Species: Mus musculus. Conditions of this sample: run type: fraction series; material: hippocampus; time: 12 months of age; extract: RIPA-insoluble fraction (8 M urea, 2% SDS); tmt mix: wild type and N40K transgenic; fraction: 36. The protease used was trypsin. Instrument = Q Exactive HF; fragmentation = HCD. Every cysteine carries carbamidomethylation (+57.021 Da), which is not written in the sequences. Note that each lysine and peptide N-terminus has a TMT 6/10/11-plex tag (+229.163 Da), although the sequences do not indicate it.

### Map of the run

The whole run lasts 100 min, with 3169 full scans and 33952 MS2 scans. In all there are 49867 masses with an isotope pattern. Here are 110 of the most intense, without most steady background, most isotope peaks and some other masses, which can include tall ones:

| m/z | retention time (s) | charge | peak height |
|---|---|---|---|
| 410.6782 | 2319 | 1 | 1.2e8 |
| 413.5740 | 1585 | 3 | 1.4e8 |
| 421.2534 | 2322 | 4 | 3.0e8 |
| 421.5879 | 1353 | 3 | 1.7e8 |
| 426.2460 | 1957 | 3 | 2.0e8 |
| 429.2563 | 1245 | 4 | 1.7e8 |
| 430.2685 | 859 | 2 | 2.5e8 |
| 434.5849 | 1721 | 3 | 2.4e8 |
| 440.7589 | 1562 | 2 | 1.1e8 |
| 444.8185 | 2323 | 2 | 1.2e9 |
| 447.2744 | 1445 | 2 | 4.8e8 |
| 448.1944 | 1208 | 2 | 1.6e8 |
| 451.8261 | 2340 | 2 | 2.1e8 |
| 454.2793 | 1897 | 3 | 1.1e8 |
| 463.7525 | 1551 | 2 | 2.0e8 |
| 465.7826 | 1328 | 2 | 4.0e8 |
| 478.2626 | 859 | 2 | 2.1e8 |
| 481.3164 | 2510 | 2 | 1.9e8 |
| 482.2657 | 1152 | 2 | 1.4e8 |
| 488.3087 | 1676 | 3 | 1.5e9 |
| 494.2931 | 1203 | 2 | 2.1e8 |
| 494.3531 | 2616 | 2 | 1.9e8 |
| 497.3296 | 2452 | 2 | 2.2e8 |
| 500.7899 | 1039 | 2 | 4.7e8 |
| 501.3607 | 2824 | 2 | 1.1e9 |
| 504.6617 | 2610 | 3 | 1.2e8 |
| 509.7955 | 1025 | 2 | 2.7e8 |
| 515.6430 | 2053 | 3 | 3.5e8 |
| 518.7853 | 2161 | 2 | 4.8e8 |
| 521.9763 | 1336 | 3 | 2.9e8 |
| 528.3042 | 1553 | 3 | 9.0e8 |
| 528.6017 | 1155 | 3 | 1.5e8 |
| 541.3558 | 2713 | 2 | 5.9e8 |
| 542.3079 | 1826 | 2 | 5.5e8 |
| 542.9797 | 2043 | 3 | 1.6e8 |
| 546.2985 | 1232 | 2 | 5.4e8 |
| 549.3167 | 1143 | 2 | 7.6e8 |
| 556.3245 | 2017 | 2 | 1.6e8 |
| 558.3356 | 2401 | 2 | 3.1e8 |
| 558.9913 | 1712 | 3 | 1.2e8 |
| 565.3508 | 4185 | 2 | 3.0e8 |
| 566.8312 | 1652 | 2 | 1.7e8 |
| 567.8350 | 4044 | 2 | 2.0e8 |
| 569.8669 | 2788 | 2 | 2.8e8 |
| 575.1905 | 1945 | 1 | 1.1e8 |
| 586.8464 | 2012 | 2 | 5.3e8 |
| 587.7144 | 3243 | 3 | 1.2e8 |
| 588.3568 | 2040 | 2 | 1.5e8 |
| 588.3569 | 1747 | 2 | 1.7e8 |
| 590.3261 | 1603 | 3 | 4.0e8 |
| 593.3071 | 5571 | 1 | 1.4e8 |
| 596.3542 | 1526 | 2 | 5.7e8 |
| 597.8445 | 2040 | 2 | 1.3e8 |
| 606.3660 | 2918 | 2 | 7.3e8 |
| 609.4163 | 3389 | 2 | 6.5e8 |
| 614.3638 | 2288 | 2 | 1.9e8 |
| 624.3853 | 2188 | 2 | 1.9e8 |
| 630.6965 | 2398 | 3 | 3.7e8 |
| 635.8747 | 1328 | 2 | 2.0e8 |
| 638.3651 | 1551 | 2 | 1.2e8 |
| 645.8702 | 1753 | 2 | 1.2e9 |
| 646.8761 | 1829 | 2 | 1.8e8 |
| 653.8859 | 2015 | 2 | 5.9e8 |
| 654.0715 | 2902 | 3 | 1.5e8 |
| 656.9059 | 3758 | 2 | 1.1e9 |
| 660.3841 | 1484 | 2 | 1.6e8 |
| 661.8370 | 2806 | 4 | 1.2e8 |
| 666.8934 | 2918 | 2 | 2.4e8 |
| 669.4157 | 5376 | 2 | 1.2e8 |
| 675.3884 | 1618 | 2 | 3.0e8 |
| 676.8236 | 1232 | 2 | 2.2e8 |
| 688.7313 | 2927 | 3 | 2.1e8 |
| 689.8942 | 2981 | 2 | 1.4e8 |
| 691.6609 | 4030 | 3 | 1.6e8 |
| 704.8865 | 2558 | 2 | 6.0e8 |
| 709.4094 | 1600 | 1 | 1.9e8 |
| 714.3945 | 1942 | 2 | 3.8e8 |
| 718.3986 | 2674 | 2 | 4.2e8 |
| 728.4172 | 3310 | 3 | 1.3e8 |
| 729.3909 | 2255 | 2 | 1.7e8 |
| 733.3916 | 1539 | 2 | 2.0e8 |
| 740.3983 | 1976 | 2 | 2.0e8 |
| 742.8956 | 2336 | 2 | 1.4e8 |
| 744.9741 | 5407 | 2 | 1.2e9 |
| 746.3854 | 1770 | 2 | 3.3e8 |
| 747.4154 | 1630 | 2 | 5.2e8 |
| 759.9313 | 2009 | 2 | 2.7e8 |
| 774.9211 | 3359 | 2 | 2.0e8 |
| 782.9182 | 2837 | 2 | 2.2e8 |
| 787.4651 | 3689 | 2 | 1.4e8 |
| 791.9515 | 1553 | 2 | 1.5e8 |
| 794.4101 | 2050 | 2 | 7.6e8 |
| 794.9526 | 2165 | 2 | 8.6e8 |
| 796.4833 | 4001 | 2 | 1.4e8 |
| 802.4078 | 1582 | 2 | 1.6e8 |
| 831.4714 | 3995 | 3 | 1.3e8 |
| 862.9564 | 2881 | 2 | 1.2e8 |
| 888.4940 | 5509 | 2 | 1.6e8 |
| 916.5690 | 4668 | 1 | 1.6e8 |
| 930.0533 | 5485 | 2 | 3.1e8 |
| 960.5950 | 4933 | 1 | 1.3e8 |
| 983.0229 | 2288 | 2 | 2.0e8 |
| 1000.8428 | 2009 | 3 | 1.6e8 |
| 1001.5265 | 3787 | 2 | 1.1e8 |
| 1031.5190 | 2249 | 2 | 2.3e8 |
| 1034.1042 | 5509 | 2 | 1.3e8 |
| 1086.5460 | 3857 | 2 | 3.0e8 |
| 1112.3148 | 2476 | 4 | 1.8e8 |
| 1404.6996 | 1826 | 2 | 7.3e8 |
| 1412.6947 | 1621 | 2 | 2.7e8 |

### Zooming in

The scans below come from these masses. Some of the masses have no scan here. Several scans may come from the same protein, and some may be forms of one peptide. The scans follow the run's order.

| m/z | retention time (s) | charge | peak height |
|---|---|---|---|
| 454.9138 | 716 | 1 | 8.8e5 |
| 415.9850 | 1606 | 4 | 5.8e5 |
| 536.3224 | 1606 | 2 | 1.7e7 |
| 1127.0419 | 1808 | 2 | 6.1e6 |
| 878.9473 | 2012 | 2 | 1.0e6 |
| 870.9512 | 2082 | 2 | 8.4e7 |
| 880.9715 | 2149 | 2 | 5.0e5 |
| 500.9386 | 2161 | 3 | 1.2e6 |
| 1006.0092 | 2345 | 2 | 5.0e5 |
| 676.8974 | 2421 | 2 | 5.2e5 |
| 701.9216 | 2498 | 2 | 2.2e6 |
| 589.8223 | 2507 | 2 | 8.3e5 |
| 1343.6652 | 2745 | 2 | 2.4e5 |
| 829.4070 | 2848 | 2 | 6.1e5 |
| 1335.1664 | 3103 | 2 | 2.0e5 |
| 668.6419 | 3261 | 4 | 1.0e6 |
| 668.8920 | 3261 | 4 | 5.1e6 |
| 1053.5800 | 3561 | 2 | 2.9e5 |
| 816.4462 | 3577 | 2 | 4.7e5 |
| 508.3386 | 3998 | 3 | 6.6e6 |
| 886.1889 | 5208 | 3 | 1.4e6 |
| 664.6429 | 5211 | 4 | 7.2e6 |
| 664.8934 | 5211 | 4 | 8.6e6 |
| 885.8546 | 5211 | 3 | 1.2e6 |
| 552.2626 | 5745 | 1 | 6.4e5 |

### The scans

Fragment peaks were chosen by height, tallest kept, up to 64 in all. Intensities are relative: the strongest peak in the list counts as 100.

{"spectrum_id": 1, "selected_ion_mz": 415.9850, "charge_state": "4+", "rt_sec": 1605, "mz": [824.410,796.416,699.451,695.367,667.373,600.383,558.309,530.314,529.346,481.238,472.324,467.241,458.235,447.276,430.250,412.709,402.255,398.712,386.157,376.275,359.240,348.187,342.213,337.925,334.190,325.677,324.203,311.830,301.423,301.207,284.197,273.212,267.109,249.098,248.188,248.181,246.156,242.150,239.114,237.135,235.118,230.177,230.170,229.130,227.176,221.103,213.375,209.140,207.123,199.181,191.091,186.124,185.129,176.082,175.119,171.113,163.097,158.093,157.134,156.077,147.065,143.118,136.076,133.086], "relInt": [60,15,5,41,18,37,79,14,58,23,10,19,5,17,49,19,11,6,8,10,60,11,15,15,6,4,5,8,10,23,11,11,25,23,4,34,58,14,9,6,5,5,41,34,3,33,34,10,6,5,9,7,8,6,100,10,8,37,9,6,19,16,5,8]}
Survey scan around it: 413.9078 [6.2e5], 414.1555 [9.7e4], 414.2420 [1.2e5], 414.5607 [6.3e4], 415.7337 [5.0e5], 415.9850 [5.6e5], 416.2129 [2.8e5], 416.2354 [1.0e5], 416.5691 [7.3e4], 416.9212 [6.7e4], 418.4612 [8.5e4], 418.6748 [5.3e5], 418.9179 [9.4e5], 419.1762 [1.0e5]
Possible sequences: {"AEQHEHVAGLLAR selected as M+1": "99%"}
From: Death-associated protein kinase 1 (Dapk1, Q80YE7)
Annotated peaks:
internal VA-CO 143.118
internal LA-CO 157.134
y1-NH3+ 158.093
internal VA 171.113
y1+ 175.119
internal LA 185.129
internal LL-CO 199.181
internal HV-CO 209.140
internal LL 227.176
y2-NH3+ 229.130
whole tag 230.170
internal HV 237.135
internal HE-CO 239.114
internal AGL 242.150
y2+ 246.156
internal HE-H2O 249.098
internal HE 267.109
a1+ 273.212
internal GLL 284.197
b1+ 301.207
y3-NH3+ 342.213
b4++ 348.187
y3+ 359.240
a2+ 402.255
b5++ 412.709
b2+ 430.250
y4+ 472.324
b6++ 481.238
y5+ 529.346
a3+ 530.314
b3+ 558.309
y6+ 600.383
a4+ 667.373
b4+ 695.367
y7+ 699.451
a5+ 796.416
b5+ 824.410

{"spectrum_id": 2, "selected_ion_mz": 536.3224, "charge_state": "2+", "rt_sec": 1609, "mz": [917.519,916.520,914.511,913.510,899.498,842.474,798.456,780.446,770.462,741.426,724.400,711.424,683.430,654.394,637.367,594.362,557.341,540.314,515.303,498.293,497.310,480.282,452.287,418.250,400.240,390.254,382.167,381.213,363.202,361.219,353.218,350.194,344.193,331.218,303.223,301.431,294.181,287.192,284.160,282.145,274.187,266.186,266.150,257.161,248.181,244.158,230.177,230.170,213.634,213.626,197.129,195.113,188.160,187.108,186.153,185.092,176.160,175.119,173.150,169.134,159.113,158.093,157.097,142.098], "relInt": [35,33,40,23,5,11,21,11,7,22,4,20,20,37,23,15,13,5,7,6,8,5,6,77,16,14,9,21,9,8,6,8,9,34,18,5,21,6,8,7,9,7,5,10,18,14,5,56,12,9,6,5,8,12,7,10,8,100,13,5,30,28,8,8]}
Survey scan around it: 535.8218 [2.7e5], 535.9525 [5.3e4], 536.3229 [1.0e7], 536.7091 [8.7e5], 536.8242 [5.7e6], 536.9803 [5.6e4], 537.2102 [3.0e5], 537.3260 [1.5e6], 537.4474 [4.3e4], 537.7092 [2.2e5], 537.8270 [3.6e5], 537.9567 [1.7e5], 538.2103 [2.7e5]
Possible sequences: {"TSPPVSVR": "99%"}
From: Syntaphilin (Snph, Q80U23)
Annotated peaks:
internal SP-CO 157.097
y1-NH3+ 158.093
internal VS-CO 159.113
internal PV-CO 169.134
y1+ 175.119
internal SP 185.092
internal VS 187.108
internal PP 195.113
internal PV 197.129
whole tag 230.170
y2-NH3+ 257.161
internal PVS-H2O 266.150
y2+ 274.187
internal SPP 282.145
internal PVS 284.160
internal PPV 294.181
a1+ 303.223
b1+ 331.218
y3-NH3+ 344.193
y3+ 361.219
internal SPPV 381.213
a2+ 390.254
b2-H2O+ 400.240
b2+ 418.250
internal PPVSV 480.282
b3+ 515.303
y5-NH3+ 540.314
y5+ 557.341
y6-NH3+ 637.367
y6+ 654.394
a5+ 683.430
b5+ 711.424
y7-NH3+ 724.400
y7+ 741.426
a6+ 770.462
b6-H2O+ 780.446
b6+ 798.456

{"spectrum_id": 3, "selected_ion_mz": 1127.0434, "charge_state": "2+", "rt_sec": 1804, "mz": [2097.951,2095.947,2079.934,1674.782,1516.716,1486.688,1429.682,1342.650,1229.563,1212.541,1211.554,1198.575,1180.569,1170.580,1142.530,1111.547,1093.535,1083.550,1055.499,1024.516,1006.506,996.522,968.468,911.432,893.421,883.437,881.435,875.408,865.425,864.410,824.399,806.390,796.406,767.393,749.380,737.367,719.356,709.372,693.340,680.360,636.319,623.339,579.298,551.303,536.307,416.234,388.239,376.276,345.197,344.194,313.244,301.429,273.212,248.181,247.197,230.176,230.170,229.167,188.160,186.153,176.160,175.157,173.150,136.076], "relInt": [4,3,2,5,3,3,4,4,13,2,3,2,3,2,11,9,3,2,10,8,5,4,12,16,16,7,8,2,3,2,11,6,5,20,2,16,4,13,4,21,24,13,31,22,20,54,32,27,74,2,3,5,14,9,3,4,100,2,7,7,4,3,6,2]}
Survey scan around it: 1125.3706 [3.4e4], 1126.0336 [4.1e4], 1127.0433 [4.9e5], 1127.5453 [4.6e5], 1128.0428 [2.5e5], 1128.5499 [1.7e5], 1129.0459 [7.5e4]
Possible sequences: {"DAYGTSSLSSSSNSGSCK": "99%"}
From: Syntaphilin (Snph, Q80U23)
Annotated peaks:
imm. Y 136.076
whole tag 230.170
b1+ 345.197
y1+ 376.276
a2+ 388.239
b2+ 416.234
y2+ 536.307
a3+ 551.303
b3+ 579.298
y3+ 623.339
b4+ 636.319
y4+ 680.360
a5+ 709.372
b5-H2O+ 719.356
b5+ 737.367
y5-H2O+ 749.380
y5+ 767.393
a6+ 796.406
b6-H2O+ 806.390
b6+ 824.399
y6-NH3+ 864.410
y6+ 881.435
a7+ 883.437
b7-H2O+ 893.421
b7+ 911.432
y7+ 968.468
a8+ 996.522
b8-H2O+ 1006.506
b8+ 1024.516
y8+ 1055.499
a9+ 1083.550
b9-H2O+ 1093.535
b9+ 1111.547
y9+ 1142.530
a10+ 1170.580
b10-H2O+ 1180.569
b10+ 1198.575
y10-H2O+ 1211.554
y10-NH3+ 1212.541
y10+ 1229.563
y11+ 1342.650
y12+ 1429.682
b13+ 1486.688
y13+ 1516.716
y15+ 1674.782

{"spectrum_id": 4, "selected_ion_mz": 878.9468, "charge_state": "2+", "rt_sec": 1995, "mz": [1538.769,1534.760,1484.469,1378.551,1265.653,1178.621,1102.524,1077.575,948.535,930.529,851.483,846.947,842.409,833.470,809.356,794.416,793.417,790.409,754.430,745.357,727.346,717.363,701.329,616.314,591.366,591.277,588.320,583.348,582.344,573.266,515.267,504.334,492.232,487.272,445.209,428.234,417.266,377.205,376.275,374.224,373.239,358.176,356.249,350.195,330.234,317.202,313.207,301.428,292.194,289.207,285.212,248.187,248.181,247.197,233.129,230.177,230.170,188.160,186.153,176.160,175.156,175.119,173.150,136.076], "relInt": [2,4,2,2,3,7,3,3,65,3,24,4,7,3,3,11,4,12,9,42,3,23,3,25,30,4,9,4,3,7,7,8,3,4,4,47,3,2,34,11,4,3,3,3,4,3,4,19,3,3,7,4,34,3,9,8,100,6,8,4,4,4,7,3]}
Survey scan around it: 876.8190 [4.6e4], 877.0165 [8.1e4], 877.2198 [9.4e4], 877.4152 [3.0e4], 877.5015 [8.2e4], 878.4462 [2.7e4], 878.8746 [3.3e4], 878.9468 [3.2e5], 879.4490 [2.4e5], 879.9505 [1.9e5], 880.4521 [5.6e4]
Possible sequences: {"M(ox)DSTEPPYSQK": "99%"}
From: Elongation factor 1-alpha 1 (Eef1a1, P10126)
Annotated peaks:
imm. Y 136.076
whole tag 230.170
internal PPY 358.176
y1+ 376.275
b1+ 377.205
b2-CH4SO+ 428.234
internal PPYS 445.209
b2+ 492.232
y2+ 504.334
b3-CH4SO+ 515.267
internal PPYSQ 573.266
y3+ 591.366
b4-CH4SO+ 616.314
b5-CH4SO+ 745.357
y4+ 754.430
b5+ 809.356
y5-H2O+ 833.470
b6-CH4SO+ 842.409
prec-CH4SO++ 846.947
y5+ 851.483
y6-H2O+ 930.529
y6+ 948.535
y7+ 1077.575
b8-CH4SO+ 1102.524
y8+ 1178.621
y9+ 1265.653

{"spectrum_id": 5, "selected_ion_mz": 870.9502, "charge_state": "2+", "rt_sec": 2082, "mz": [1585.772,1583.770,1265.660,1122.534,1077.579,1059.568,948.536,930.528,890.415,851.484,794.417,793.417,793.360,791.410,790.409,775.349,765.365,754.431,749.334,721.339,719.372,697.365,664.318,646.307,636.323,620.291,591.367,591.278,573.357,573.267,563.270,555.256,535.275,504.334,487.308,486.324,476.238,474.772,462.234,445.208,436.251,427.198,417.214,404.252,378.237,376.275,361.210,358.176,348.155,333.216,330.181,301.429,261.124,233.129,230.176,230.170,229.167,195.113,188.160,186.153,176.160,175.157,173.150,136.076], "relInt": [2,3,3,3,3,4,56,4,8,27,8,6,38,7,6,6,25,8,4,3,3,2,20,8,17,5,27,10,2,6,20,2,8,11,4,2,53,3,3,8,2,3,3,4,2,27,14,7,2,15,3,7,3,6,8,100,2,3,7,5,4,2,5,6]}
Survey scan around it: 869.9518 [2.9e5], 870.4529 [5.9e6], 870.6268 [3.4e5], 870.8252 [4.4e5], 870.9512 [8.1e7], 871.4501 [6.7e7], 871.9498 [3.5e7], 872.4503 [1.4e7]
Compared with scan 4, the neutral mass is about 15.99 Da lighter. Shared peaks include that scan's y1+, y2+, y3+, y4+, y5+, y6+, y7+ and y9+. Shifted by that mass: that scan's b1+ to 361.210, b2+ to 476.238, b5+ to 793.360.
Possible sequences: {"MDSTEPPYSQK": "99%"}
From: Elongation factor 1-alpha 1 (Eef1a1, P10126)
Annotated peaks:
imm. Y 136.076
internal PP 195.113
whole tag 230.170
internal PY-CO 233.129
internal PY 261.124
a1+ 333.216
internal PYS 348.155
internal PPY 358.176
b1+ 361.210
y1+ 376.275
internal PPYS 445.208
y6++ 474.772
b2+ 476.238
y2-H2O+ 486.324
y2-NH3+ 487.308
y2+ 504.334
a3+ 535.275
b3+ 563.270
internal PPYSQ 573.267
y3-H2O+ 573.357
y3+ 591.367
a4+ 636.323
b4-H2O+ 646.307
b4+ 664.318
y4+ 754.431
a5+ 765.365
b5-H2O+ 775.349
b5+ 793.360
y5+ 851.484
b6+ 890.415
y6-H2O+ 930.528
y6+ 948.536
y7-H2O+ 1059.568
y7+ 1077.579
y9+ 1265.660

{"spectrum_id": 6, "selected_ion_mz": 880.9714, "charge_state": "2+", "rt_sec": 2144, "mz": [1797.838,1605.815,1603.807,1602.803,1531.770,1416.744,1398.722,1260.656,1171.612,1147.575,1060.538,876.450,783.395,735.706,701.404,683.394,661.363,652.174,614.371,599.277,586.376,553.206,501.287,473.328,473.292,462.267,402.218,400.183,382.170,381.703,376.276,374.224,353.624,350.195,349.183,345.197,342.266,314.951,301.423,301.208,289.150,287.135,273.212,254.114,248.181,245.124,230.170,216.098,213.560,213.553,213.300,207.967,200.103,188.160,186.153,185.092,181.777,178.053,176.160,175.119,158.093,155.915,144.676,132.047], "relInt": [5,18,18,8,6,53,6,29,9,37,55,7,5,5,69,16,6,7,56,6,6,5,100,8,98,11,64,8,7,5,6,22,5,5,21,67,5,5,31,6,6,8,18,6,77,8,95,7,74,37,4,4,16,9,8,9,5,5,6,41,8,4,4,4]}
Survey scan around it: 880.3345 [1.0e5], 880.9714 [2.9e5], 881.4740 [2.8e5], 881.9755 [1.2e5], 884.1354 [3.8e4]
Possible sequences: {"DGVLSPSSQAQLSSR": "99%"}
From: Ubiquitin-conjugating enzyme E2 variant 3 (Uevld, Q3U1V6)
Annotated peaks:
y1-NH3+ 158.093
y1+ 175.119
internal SP 185.092
internal QA 200.103
internal SQ 216.098
whole tag 230.170
y2-NH3+ 245.124
internal SQA 287.135
b1+ 345.197
y3+ 349.183
a2+ 374.224
internal PSSQ 400.183
b2+ 402.218
y4+ 462.267
a3+ 473.292
b3+ 501.287
a4+ 586.376
internal PSSQAQ 599.277
b4+ 614.371
y6+ 661.363
b5-H2O+ 683.394
b5+ 701.404
y8+ 876.450
y10+ 1060.538
y11+ 1147.575
b10+ 1171.612
y12+ 1260.656
y14-H2O+ 1398.722
y14+ 1416.744

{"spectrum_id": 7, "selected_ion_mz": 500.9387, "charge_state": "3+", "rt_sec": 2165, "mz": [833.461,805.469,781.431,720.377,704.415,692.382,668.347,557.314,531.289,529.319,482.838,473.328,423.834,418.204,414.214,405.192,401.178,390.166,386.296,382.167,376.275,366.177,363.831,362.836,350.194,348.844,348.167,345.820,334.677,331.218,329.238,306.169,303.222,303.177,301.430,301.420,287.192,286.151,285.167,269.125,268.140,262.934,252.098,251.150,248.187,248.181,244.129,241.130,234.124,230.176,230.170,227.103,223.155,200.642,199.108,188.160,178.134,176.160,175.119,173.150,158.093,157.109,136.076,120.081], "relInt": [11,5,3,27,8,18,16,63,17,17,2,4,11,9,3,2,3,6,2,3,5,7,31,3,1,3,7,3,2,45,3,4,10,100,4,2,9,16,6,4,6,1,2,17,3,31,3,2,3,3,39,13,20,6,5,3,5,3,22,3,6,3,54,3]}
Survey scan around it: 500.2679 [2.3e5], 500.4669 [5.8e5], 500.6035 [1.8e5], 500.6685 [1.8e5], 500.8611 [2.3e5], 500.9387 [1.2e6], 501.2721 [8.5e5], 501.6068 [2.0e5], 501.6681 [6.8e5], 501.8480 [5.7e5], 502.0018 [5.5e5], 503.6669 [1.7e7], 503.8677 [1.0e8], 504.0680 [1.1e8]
Possible sequences: {"TPEYLHIDQR": "99%"}
From: GTP-binding protein 1 (Gtpbp1, O08582)
Annotated peaks:
imm. Y 136.076
y1-H2O+ 157.109
y1-NH3+ 158.093
y1+ 175.119
internal PE-CO 199.108
internal LH-CO 223.155
internal PE 227.103
whole tag 230.170
internal LH 251.150
y2-H2O+ 285.167
y2-NH3+ 286.151
y2+ 303.177
a1+ 303.222
b1+ 331.218
y5++ 334.677
internal HID 366.177
internal PEY 390.166
y3-NH3+ 401.178
internal YLH 414.214
y3+ 418.204
a3+ 529.319
y4+ 531.289
b3+ 557.314
y5+ 668.347
a4+ 692.382
b4+ 720.377
y6+ 781.431
a5+ 805.469
b5+ 833.461

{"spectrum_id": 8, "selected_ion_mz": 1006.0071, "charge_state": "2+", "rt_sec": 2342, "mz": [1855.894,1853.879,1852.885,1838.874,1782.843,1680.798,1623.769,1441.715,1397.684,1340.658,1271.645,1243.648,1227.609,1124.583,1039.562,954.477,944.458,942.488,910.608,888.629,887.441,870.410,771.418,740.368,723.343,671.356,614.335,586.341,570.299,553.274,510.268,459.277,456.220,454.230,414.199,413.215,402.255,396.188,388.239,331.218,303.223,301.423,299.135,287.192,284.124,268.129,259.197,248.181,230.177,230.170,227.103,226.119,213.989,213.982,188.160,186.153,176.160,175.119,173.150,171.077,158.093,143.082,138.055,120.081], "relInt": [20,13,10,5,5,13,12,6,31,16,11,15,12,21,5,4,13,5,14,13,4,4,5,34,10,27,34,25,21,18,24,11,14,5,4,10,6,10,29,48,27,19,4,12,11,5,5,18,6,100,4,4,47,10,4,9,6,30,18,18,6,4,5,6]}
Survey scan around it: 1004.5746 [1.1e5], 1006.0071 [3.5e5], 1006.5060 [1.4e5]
Possible sequences: {"TGPEGP(ox)P(ox)GLGFP(ox)GPP(ox)GQR": "75%"}
From: Collagen alpha-4(IV) chain (Col4a4, Q9QZR9), if the peptide is right
Annotated peaks:
imm. F 120.081
internal GP(ox)-CO 143.082
y1-NH3+ 158.093
internal GP(ox) 171.077
y1+ 175.119
internal PE 227.103
whole tag 230.170
internal P(ox)GP 268.129
internal GPE 284.124
internal P(ox)GQ 299.135
a1+ 303.223
b1+ 331.218
b2+ 388.239
internal PP(ox)GQ 396.188
internal P(ox)P(ox)GLG 454.230
y4-NH3+ 456.220
y5-NH3+ 553.274
y5+ 570.299
a4+ 586.341
b4+ 614.335
b5+ 671.356
y7-NH3+ 723.343
y7+ 740.368
y8-NH3+ 870.410
y8+ 887.441
y9+ 944.458
b8+ 954.477
b10+ 1124.583
y12+ 1227.609
a11+ 1243.648
b11+ 1271.645
y13+ 1340.658
y14+ 1397.684
b13+ 1441.715
y16+ 1623.769
y17+ 1680.798

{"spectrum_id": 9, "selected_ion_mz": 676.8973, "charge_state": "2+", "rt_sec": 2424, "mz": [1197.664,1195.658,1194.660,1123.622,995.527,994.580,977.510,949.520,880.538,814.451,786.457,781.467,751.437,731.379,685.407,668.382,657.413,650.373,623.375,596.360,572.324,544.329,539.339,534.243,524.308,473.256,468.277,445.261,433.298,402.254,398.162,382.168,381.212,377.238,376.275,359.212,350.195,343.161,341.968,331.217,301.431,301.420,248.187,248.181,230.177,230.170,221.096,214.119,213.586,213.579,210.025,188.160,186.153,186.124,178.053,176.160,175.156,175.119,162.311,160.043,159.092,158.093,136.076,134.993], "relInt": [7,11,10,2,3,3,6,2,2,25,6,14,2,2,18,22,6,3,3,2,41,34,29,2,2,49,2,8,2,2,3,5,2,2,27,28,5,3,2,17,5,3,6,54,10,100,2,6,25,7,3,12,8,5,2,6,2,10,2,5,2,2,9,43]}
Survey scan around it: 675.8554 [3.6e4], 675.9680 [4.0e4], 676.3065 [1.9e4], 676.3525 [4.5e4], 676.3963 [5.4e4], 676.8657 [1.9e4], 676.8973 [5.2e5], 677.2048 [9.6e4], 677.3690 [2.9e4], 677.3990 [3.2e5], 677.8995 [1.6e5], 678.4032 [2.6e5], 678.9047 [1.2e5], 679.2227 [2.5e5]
Possible sequences: {"ENVIEYK": "99%"}
From: Tyrosine-protein kinase JAK2 (Jak2, Q62120)
Annotated peaks:
imm. Y 136.076
internal NV-CO 186.124
internal NV 214.119
whole tag 230.170
a1+ 331.217
b1+ 359.212
y1+ 376.275
a2+ 445.261
b2+ 473.256
y2+ 539.339
a3+ 544.329
b3+ 572.324
y3-H2O+ 650.373
a4+ 657.413
y3+ 668.382
b4+ 685.407
y4+ 781.467
a5+ 786.457
b5+ 814.451
y5+ 880.538
a6+ 949.520
b6+ 977.510
y6+ 994.580

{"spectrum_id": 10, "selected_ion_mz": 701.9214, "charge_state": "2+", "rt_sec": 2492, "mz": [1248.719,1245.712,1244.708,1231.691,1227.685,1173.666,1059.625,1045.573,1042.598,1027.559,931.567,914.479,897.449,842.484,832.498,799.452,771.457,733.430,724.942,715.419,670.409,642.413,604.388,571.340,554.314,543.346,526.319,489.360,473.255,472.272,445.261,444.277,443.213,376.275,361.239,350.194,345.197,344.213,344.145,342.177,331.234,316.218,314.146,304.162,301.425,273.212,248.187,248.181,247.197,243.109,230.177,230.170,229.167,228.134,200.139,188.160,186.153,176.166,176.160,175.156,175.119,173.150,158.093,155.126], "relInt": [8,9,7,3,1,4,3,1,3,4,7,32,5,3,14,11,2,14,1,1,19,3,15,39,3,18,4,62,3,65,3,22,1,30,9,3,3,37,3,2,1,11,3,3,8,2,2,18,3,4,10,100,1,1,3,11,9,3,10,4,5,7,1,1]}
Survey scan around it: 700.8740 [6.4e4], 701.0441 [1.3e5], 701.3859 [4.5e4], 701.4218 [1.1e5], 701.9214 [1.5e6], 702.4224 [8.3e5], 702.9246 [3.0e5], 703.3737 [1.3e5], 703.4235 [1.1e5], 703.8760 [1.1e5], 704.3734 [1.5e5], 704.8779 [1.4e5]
Possible sequences: {"NQVVEDLK": "99%"}
From: Disheveled-associated activator of morphogenesis 2 (Daam2, Q80U19)
Annotated peaks:
internal QV-CO 200.139
internal QV 228.134
whole tag 230.170
a1+ 316.218
internal VED 344.145
b1+ 344.213
y1+ 376.275
internal VVED 443.213
a2+ 444.277
b2+ 472.272
y2+ 489.360
a3+ 543.346
b3-NH3+ 554.314
b3+ 571.340
y3+ 604.388
a4+ 642.413
b4+ 670.409
y4-H2O+ 715.419
y4+ 733.430
a5+ 771.457
b5+ 799.452
y5+ 832.498
b6-NH3+ 897.449
b6+ 914.479
y6+ 931.567
b7+ 1027.559
y7-NH3+ 1042.598
y7+ 1059.625

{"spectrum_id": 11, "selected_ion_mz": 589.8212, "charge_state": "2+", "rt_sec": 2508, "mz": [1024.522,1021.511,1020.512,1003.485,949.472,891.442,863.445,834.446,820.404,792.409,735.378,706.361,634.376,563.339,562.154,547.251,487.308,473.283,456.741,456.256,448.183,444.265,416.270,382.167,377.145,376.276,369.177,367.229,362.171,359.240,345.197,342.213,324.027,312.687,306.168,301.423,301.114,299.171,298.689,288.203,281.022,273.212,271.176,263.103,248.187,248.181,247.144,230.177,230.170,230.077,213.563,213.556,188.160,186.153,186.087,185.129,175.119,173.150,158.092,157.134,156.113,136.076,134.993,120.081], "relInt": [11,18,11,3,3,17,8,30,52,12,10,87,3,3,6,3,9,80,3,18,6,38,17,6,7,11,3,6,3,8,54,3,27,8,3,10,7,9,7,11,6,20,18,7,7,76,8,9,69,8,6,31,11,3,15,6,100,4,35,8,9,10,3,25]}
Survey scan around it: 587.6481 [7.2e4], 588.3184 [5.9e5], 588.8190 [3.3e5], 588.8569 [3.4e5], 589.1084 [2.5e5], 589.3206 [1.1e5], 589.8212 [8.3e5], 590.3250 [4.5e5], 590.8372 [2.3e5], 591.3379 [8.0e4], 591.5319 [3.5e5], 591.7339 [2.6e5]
Possible sequences: {"DVFDNAIR": "99%"}
From: Rho-related BTB domain-containing protein 2 (Rhobtb2, Q91V93) (or a close relative)
Annotated peaks:
imm. F 120.081
internal AI-CO 157.134
y1-NH3+ 158.092
y1+ 175.119
internal AI 185.129
internal NA 186.087
internal DN 230.077
whole tag 230.170
internal VF 247.144
internal FD 263.103
y2-NH3+ 271.176
y2+ 288.203
internal NAI 299.171
internal DNA 301.114
y3-NH3+ 342.213
b1+ 345.197
y3+ 359.240
internal VFD 362.171
internal FDN 377.145
a2+ 416.270
b2+ 444.265
internal FDNA 448.183
y4-NH3+ 456.256
y4+ 473.283
a3+ 563.339
b4+ 706.361
y6+ 735.378
a5+ 792.409
b5+ 820.404
y7+ 834.446
a6+ 863.445
b6+ 891.442

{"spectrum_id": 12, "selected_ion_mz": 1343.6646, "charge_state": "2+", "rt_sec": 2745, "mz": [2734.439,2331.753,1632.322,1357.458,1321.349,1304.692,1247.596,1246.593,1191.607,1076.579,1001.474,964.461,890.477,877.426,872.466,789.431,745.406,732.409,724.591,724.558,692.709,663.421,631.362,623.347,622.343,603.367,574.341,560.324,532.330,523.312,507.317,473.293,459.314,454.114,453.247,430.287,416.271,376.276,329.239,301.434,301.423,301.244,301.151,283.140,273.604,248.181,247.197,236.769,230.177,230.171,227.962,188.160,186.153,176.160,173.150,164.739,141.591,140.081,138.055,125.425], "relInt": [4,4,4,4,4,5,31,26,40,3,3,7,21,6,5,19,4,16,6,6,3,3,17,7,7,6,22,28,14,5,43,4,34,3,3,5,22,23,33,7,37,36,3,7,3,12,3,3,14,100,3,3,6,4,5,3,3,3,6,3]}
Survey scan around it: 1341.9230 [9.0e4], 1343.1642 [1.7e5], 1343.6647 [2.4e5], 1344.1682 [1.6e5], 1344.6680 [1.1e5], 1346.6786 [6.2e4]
Possible sequences: {"VSGSATGTVSDLAP(ox)GQSGMDDMK selected as M+1": "70%", "VSGSATGTVSDLAPGQSGM(ox)DDMK selected as M+1": "25%"}
The peaks do not settle the modification site.
From: Pre-mRNA-splicing factor SYF1 (Xab2, Q9DCD2)
Annotated peaks under the best match:
whole tag 230.171
a1+ 301.244
b1+ 329.239
y1+ 376.276
b2+ 416.271
b3+ 473.293
y2+ 507.317
a4+ 532.330
b4+ 560.324
a5+ 603.367
y3+ 622.343
y3+ iso1 623.347
b5+ 631.362
b6+ 732.409
b7+ 789.431
b8-H2O+ 872.466
b8+ 890.477
b10+ 1076.579
b11+ 1191.607
b12+ 1304.692

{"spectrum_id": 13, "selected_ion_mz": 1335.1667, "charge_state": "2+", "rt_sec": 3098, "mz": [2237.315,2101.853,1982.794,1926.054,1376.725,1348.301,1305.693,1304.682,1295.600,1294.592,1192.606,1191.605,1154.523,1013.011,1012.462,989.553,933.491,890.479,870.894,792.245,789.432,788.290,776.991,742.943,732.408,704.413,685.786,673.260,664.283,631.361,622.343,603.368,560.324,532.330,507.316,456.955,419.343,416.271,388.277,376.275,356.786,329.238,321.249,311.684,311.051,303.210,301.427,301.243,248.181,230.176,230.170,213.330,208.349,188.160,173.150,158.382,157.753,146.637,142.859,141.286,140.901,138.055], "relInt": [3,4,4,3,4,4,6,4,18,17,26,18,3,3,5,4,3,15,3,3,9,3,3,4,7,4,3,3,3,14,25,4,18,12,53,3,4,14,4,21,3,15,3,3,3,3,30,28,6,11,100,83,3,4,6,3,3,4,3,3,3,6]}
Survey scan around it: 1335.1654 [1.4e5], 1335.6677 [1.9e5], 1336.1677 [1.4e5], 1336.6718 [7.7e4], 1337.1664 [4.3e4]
Possible sequences: {"VSGSATGTVSDLAPGQSGMDDMK": "99%"}
From: Pre-mRNA-splicing factor SYF1 (Xab2, Q9DCD2)
Annotated peaks:
whole tag 230.170
a1+ 301.243
b1+ 329.238
y1+ 376.275
a2+ 388.277
b2+ 416.271
y2+ 507.316
a4+ 532.330
b4+ 560.324
a5+ 603.368
y3+ 622.343
b5+ 631.361
a6+ 704.413
b6+ 732.408
b7+ 789.432
b8+ 890.479
b9+ 989.553
y7+ 1012.462
b11+ 1191.605
b11+ iso1 1192.606
y10+ 1294.592
y10+ iso1 1295.600
b12+ 1304.682
b12+ iso1 1305.693

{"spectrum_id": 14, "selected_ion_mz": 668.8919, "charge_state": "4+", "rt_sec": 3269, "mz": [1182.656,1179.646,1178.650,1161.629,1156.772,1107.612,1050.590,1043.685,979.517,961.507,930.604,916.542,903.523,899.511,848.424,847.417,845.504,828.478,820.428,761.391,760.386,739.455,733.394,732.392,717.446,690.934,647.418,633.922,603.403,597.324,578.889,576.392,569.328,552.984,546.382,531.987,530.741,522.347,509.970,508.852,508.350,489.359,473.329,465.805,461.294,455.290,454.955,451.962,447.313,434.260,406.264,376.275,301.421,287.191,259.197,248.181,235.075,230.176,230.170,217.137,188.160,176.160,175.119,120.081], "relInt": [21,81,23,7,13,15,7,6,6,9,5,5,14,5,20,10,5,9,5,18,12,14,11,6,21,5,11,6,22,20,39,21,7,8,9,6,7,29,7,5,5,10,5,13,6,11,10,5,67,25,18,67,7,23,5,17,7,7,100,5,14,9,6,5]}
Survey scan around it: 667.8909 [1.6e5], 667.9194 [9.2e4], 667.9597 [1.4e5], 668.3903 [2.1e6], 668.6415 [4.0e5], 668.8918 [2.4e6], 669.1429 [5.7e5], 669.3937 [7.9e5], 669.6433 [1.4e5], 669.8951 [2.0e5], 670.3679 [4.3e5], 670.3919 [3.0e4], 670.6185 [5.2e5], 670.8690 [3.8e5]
Possible sequences: {"KLETLLHSM(ox)EVAQNGVAK selected as M+1": "99%"}
From: Syntaphilin (Snph, Q80U23)
Annotated peaks:
whole tag 230.170
y1+ 376.275
y2+ 447.313
b4++ 465.805
b9+++ 509.970
b5++ 522.347
y3+ 546.382
b10+++ 552.984
b6++ 578.889
y4+ 603.403
b7++ 647.418
b8++ 690.934
y5+ 717.446
y6-NH3+ 828.478
y6+ 845.504
y7-NH3+ 899.511
y7+ 916.542
b4+ 930.604
b5+ 1043.685
b6+ 1156.772

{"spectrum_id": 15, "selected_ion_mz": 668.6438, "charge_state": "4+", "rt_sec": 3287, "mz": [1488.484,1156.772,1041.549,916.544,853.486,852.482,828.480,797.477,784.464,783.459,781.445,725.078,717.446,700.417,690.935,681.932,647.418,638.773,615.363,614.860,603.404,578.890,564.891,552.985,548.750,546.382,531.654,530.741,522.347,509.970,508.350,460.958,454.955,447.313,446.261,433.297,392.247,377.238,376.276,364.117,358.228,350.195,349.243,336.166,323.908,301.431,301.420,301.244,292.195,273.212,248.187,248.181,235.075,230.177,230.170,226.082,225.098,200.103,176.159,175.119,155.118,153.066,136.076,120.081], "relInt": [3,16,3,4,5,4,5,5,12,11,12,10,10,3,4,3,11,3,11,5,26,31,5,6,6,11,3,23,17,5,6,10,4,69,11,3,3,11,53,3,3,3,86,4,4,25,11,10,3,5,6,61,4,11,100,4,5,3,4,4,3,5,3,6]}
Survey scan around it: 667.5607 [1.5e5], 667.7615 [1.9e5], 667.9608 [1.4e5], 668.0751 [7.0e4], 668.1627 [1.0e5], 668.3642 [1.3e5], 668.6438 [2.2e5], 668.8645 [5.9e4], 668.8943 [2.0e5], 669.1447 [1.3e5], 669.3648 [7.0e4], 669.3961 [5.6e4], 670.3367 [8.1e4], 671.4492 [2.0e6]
Possible sequences: {"KLETLLHSM(ox)EVAQNGVAK": "99%"}
From: Syntaphilin (Snph, Q80U23)
Annotated peaks:
whole tag 230.170
internal SM(ox)E 364.117
y1+ 376.276
y2+ 447.313
b8+++ 460.958
b9+++ 509.970
b5++ 522.347
y3+ 546.382
b10+++ 552.985
b6++ 578.890
y4+ 603.404
b7++ 647.418
b8-H2O++ 681.932
b8++ 690.935
y5-NH3+ 700.417
y5+ 717.446
y6-NH3+ 828.480
y7+ 916.544
b6+ 1156.772

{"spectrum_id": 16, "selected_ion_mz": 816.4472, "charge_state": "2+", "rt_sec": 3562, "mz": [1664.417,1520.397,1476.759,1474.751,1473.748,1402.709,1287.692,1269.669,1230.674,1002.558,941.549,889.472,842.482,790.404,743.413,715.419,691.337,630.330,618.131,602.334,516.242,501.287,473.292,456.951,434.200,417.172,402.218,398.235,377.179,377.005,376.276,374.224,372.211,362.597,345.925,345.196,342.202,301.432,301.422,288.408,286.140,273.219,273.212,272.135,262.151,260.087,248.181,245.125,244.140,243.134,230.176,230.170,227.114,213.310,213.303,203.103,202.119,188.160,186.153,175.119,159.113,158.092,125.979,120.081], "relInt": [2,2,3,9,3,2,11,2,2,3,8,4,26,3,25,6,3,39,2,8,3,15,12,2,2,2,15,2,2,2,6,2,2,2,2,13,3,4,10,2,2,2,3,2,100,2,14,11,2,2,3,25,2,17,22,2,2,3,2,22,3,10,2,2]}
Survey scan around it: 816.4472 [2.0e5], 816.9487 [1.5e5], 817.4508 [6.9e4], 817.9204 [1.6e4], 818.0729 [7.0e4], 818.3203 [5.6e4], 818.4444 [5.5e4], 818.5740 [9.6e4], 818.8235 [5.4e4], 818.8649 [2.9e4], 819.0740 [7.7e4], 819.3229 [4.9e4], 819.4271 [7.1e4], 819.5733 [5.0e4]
Possible sequences: {"DGVELVVASVGDSR": "99%"}
From: Protein phosphatase Mn(2+)-dependent 1K (Ppm1k, Q8BXN7)
Annotated peaks:
y1-NH3+ 158.092
y1+ 175.119
whole tag 230.170
internal EL 243.134
y2-H2O+ 244.140
y2-NH3+ 245.125
internal GDS 260.087
y2+ 262.151
internal GVE 286.140
internal VEL 342.202
b1+ 345.196
a2+ 374.224
y3+ 377.179
b2+ 402.218
y4-NH3+ 417.172
y4+ 434.200
a3+ 473.292
b3+ 501.287
y5-NH3+ 516.242
a4+ 602.334
b4+ 630.330
y7+ 691.337
a5+ 715.419
b5+ 743.413
y8+ 790.404
b6+ 842.482
y9+ 889.472
b7+ 941.549
y10+ 1002.558
y12+ 1230.674
y13-H2O+ 1269.669
y13+ 1287.692

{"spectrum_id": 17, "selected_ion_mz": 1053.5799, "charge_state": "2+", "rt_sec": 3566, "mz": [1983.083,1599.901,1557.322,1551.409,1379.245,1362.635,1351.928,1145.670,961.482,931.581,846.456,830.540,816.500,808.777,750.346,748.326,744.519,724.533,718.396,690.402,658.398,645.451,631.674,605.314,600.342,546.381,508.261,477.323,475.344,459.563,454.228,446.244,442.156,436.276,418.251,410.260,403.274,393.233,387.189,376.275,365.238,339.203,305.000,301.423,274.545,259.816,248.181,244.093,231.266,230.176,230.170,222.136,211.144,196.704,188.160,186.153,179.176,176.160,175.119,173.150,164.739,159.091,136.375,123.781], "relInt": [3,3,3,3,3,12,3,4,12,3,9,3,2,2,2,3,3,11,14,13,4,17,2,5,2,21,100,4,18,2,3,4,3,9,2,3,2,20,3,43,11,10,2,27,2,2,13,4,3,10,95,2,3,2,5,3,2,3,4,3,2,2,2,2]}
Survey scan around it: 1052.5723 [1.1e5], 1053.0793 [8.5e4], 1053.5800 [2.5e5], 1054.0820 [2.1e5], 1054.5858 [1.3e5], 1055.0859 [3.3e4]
Possible sequences: {"YDPLQDNTGEVVAVK": "99%"}
From: Tyrosine-protein kinase JAK2 (Jak2, Q62120)
Annotated peaks:
internal PL 211.144
whole tag 230.170
internal QD 244.093
internal PLQ 339.203
a1+ 365.238
y1+ 376.275
internal TGEV 387.189
b1+ 393.233
internal DPLQ 454.228
y2+ 475.344
b2+ 508.261
y3+ 546.381
b3+ 605.314
y4+ 645.451
a4+ 690.402
b4+ 718.396
y5+ 744.519
b5+ 846.456
b6+ 961.482
y9+ 1145.670
b10+ 1362.635

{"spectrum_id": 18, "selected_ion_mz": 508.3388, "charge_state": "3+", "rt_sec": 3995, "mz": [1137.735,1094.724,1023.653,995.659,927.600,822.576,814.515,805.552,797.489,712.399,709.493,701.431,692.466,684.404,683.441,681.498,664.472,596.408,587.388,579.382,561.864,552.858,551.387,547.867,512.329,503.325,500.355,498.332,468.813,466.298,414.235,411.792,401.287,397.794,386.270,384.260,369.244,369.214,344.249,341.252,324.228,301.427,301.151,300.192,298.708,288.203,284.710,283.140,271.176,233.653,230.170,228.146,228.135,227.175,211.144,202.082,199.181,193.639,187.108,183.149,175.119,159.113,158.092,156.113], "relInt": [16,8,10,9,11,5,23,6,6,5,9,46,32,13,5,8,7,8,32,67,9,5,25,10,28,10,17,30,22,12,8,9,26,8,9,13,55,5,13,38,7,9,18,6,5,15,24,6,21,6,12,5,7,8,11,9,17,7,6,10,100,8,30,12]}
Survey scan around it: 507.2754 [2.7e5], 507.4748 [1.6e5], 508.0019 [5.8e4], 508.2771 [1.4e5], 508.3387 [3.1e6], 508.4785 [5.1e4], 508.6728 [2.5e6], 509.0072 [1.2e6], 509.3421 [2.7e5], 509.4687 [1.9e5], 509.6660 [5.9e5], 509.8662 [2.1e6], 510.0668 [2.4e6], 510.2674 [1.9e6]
Possible sequences: {"RPLLLNSVLLR": "99%"}
From: Pre-mRNA-splicing factor SYF1 (Xab2, Q9DCD2)
Annotated peaks:
y1-NH3+ 158.092
internal SV-CO 159.113
y1+ 175.119
internal PL-CO 183.149
internal SV 187.108
b1++ 193.639
internal LL-CO 199.181
internal NS 202.082
internal PL 211.144
internal LL 227.175
internal LN 228.135
whole tag 230.170
b2-NH3++ 233.653
y2-NH3+ 271.176
internal NSV-H2O 283.140
y2+ 288.203
b3++ 298.708
internal SVL 300.192
internal NSV 301.151
internal PLL 324.228
y3-NH3+ 384.260
b1+ 386.270
y3+ 401.287
b5++ 411.792
internal LNSV 414.235
b2-NH3+ 466.298
b6++ 468.813
y4+ 500.355
b7-H2O++ 503.325
b7++ 512.329
b8-H2O++ 552.858
b8++ 561.864
b3-NH3+ 579.382
y5+ 587.388
b3+ 596.408
a4+ 681.498
y6-NH3+ 684.404
b4-NH3+ 692.466
y6+ 701.431
b4+ 709.493
y7-NH3+ 797.489
b5-NH3+ 805.552
y7+ 814.515
b5+ 822.576
y8+ 927.600
a7+ 995.659
b7+ 1023.653
y10+ 1137.735

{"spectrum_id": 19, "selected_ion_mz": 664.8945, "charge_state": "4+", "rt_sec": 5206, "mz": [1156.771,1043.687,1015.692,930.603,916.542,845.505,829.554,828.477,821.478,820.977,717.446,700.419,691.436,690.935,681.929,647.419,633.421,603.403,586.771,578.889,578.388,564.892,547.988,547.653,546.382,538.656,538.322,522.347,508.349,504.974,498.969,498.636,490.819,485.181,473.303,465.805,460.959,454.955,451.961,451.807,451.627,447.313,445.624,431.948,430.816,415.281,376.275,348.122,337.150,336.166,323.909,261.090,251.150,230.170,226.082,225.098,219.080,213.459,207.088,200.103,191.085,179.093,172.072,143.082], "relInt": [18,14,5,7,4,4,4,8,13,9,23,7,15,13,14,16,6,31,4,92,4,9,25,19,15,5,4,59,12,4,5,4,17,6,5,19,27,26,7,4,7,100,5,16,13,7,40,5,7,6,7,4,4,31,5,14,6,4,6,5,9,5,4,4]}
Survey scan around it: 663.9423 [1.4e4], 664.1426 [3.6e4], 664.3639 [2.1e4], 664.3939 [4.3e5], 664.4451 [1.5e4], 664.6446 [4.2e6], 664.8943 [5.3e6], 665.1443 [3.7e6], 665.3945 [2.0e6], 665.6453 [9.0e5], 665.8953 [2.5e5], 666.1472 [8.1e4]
Possible sequences: {"KLETLLHSMEVAQNGVAK selected as M+1": "99%"}
From: Syntaphilin (Snph, Q80U23)
Annotated peaks:
internal NG 172.072
internal SM-CO 191.085
internal AQ 200.103
internal HS-H2O 207.088
internal SM 219.080
internal HS 225.098
whole tag 230.170
internal LH 251.150
internal ME 261.090
internal SME 348.122
y1+ 376.275
b3++ 415.281
b7+++ 431.948
y2+ 447.313
b8+++ 460.959
b4++ 465.805
internal HSME 485.181
b5++ 522.347
y3+ 546.382
b10+++ 547.653
b10+++ iso1 547.988
b6++ 578.889
y4+ 603.403
b7++ 647.419
b8-H2O++ 681.929
b8++ 690.935
b8++ iso1 691.436
y5-NH3+ 700.419
y5+ 717.446
b10++ 820.977
b10++ iso1 821.478
y6-NH3+ 828.477
b3+ 829.554
y6+ 845.505
y7+ 916.542
b4+ 930.603
a5+ 1015.692
b5+ 1043.687
b6+ 1156.771

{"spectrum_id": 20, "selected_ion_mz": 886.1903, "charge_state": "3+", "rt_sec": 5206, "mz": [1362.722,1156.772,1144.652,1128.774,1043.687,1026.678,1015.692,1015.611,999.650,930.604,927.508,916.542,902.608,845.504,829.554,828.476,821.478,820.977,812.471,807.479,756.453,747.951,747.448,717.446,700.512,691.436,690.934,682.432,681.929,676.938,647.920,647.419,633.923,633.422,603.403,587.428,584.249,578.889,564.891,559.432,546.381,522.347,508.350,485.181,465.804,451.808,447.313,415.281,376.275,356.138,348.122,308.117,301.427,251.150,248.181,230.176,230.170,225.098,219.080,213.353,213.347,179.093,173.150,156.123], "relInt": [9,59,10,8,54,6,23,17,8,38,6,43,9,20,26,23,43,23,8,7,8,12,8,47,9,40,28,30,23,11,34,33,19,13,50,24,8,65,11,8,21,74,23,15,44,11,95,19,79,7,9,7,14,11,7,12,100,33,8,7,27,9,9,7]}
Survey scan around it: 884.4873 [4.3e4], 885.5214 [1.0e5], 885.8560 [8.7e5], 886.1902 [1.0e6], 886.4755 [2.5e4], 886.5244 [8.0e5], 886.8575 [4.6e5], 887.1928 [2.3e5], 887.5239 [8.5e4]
Possible sequences: {"KLETLLHSMEVAQNGVAK selected as M+1": "99%"}
From: Syntaphilin (Snph, Q80U23)
Annotated peaks:
internal SM 219.080
internal HS 225.098
whole tag 230.170
internal LH 251.150
internal SME 348.122
internal HSM 356.138
y1+ 376.275
b3++ 415.281
y2+ 447.313
b4++ 465.804
internal HSME 485.181
b5++ 522.347
y3+ 546.381
a1+ 559.432
b6++ 578.889
b1+ 587.428
y4+ 603.403
b7++ 647.419
b7++ iso1 647.920
b8-H2O++ 681.929
b8-H2O++ iso1 682.432
b8++ 690.934
b8++ iso1 691.436
b2+ 700.512
y5+ 717.446
b9-H2O++ 747.448
b9-H2O++ iso1 747.951
b9++ 756.453
b10++ 820.977
b10++ iso1 821.478
y6-NH3+ 828.476
b3+ 829.554
y6+ 845.504
a4+ 902.608
y7+ 916.542
b4+ 930.604
y8+ 1015.611
a5+ 1015.692
b5+ 1043.687
a6+ 1128.774
y9+ 1144.652
b6+ 1156.772
y11+ 1362.722

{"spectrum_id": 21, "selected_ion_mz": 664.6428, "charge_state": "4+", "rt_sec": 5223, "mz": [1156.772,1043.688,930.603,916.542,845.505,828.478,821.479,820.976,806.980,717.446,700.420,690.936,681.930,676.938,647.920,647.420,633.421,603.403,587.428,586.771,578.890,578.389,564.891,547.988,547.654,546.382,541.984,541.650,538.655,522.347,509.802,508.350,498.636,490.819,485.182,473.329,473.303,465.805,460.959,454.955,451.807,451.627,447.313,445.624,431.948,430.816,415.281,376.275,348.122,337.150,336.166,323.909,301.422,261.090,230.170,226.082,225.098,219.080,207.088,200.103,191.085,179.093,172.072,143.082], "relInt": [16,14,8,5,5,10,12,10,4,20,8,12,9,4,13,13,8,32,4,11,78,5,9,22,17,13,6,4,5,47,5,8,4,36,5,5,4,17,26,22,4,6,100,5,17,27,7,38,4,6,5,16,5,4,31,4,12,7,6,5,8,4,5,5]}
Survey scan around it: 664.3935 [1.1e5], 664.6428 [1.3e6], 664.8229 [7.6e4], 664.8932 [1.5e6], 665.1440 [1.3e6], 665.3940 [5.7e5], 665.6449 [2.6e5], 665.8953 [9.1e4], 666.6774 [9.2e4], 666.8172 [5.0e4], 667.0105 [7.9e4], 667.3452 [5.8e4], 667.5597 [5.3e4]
Against scan 15, the neutral mass is about 16.00 Da lighter. The peaks in common include that scan's b8++, b8+++, y1+, y2+, y3+, y4+, y5+ and y7+. Shifted by that mass, divided by the ion's charge: that scan's b10+++ to 547.654.
Possible sequences: {"KLETLLHSMEVAQNGVAK": "99%"}
From: Syntaphilin (Snph, Q80U23)
Annotated peaks:
internal NG 172.072
internal SM-CO 191.085
internal AQ 200.103
internal HS-H2O 207.088
internal SM 219.080
internal HS 225.098
whole tag 230.170
internal ME 261.090
internal SME 348.122
y1+ 376.275
b3++ 415.281
b7+++ 431.948
y2+ 447.313
b8+++ 460.959
b4++ 465.805
internal HSME 485.182
b5++ 522.347
y3+ 546.382
b10+++ 547.654
b10+++ iso1 547.988
b6++ 578.890
b1+ 587.428
y4+ 603.403
b7++ 647.420
b7++ iso1 647.920
b8-H2O++ 681.930
b8++ 690.936
y5-NH3+ 700.420
y5+ 717.446
b10++ 820.976
b10++ iso1 821.479
y6-NH3+ 828.478
y6+ 845.505
y7+ 916.542
b4+ 930.603
b5+ 1043.688
b6+ 1156.772

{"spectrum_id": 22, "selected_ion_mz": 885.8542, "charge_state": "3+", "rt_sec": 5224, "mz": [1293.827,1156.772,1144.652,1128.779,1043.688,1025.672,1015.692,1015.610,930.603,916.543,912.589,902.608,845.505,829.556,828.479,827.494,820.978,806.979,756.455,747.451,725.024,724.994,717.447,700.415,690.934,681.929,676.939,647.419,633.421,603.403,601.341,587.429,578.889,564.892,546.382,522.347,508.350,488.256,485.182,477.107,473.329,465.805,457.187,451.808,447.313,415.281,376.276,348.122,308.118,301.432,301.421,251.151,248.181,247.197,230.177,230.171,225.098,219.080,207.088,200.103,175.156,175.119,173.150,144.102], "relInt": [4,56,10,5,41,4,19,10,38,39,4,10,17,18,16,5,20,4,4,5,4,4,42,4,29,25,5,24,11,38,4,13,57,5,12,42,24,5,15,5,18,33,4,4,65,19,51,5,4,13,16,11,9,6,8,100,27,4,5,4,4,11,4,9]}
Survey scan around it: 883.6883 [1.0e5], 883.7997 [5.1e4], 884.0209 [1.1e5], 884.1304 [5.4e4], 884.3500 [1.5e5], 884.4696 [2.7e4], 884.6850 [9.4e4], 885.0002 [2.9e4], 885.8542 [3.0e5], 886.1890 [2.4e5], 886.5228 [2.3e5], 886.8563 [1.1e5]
Same neutral mass as scan 21, in a different charge state and at about the same time. Recurring here: that scan's b10++, y1+, y2+, y3+, y4+, y5+, y6+ and y7+.
Possible sequences: {"KLETLLHSMEVAQNGVAK": "99%"}
From: Syntaphilin (Snph, Q80U23)
Annotated peaks:
internal AQ 200.103
internal HS-H2O 207.088
internal SM 219.080
internal HS 225.098
whole tag 230.171
internal LH 251.151
internal SME 348.122
y1+ 376.276
b3++ 415.281
y2+ 447.313
b4++ 465.805
internal HSME 485.182
b5++ 522.347
y3+ 546.382
b6++ 578.889
b1+ 587.429
y4+ 603.403
b7++ 647.419
b8-H2O++ 681.929
b8++ 690.934
y5-NH3+ 700.415
y5+ 717.447
b9-H2O++ 747.451
b9++ 756.455
b10++ 820.978
y6-NH3+ 828.479
b3+ 829.556
y6+ 845.505
a4+ 902.608
b4-H2O+ 912.589
y7+ 916.543
b4+ 930.603
y8+ 1015.610
a5+ 1015.692
b5-H2O+ 1025.672
b5+ 1043.688
a6+ 1128.779
y9+ 1144.652
b6+ 1156.772
b7+ 1293.827

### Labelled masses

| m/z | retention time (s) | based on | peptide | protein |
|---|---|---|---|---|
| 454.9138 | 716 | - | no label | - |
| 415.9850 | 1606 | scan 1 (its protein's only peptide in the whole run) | AEQHEHVAGLLAR selected as M+1 | Dapk1 (rests on one peptide) |
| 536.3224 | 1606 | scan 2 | TSPPVSVR | Snph |
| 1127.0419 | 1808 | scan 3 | DAYGTSSLSSSSNSGSCK | Snph |
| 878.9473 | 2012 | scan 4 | M(ox)DSTEPPYSQK | Eef1a1 |
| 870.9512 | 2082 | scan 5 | MDSTEPPYSQK | Eef1a1 |
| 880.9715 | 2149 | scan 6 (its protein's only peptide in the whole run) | DGVLSPSSQAQLSSR | Uevld (rests on one peptide) |
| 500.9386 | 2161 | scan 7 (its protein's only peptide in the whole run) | TPEYLHIDQR | Gtpbp1 (rests on one peptide) |
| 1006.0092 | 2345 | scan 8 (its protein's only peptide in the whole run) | TGPEGP(ox)P(ox)GLGFP(ox)GPP(ox)GQR (uncertain) | Col4a4, if the peptide is right (rests on one peptide) |
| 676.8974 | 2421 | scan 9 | ENVIEYK | Jak2 |
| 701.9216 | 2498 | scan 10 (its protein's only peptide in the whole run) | NQVVEDLK | Daam2 (rests on one peptide) |
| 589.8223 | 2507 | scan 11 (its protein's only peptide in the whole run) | DVFDNAIR | Rhobtb2 (or a close relative) (rests on one peptide) |
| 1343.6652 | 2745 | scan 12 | VSGSATGTVSDLAP(ox)GQSGMDDMK selected as M+1 (site uncertain) | Xab2 |
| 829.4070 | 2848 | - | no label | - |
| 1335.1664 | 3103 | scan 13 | VSGSATGTVSDLAPGQSGMDDMK | Xab2 |
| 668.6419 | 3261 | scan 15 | KLETLLHSM(ox)EVAQNGVAK | Snph |
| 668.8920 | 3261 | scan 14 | KLETLLHSM(ox)EVAQNGVAK selected as M+1 | Snph |
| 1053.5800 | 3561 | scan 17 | YDPLQDNTGEVVAVK | Jak2 |
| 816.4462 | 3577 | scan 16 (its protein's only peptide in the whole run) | DGVELVVASVGDSR | Ppm1k (rests on one peptide) |
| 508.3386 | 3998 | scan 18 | RPLLLNSVLLR | Xab2 |
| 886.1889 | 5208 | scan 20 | KLETLLHSMEVAQNGVAK selected as M+1 | Snph |
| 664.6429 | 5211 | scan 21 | KLETLLHSMEVAQNGVAK | Snph |
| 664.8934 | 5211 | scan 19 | KLETLLHSMEVAQNGVAK selected as M+1 | Snph |
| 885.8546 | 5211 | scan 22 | KLETLLHSMEVAQNGVAK | Snph |
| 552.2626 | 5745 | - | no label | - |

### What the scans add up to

- Scans 2, 3, 14, 15, 19, 20, 21 and 22: 3 peptides of Syntaphilin (Snph, Q80U23). These scans cover residues 19-44 and 176-193 of its 495 residues.
- Scans 9 and 17: 2 peptides of Tyrosine-protein kinase JAK2 (Jak2, Q62120). These scans cover residues 444-450 and 868-882 of its 1132 residues.
- Scans 12, 13 and 18: 2 peptides of Pre-mRNA-splicing factor SYF1 (Xab2, Q9DCD2). These scans cover residues 341-351 and 748-770 of its 855 residues.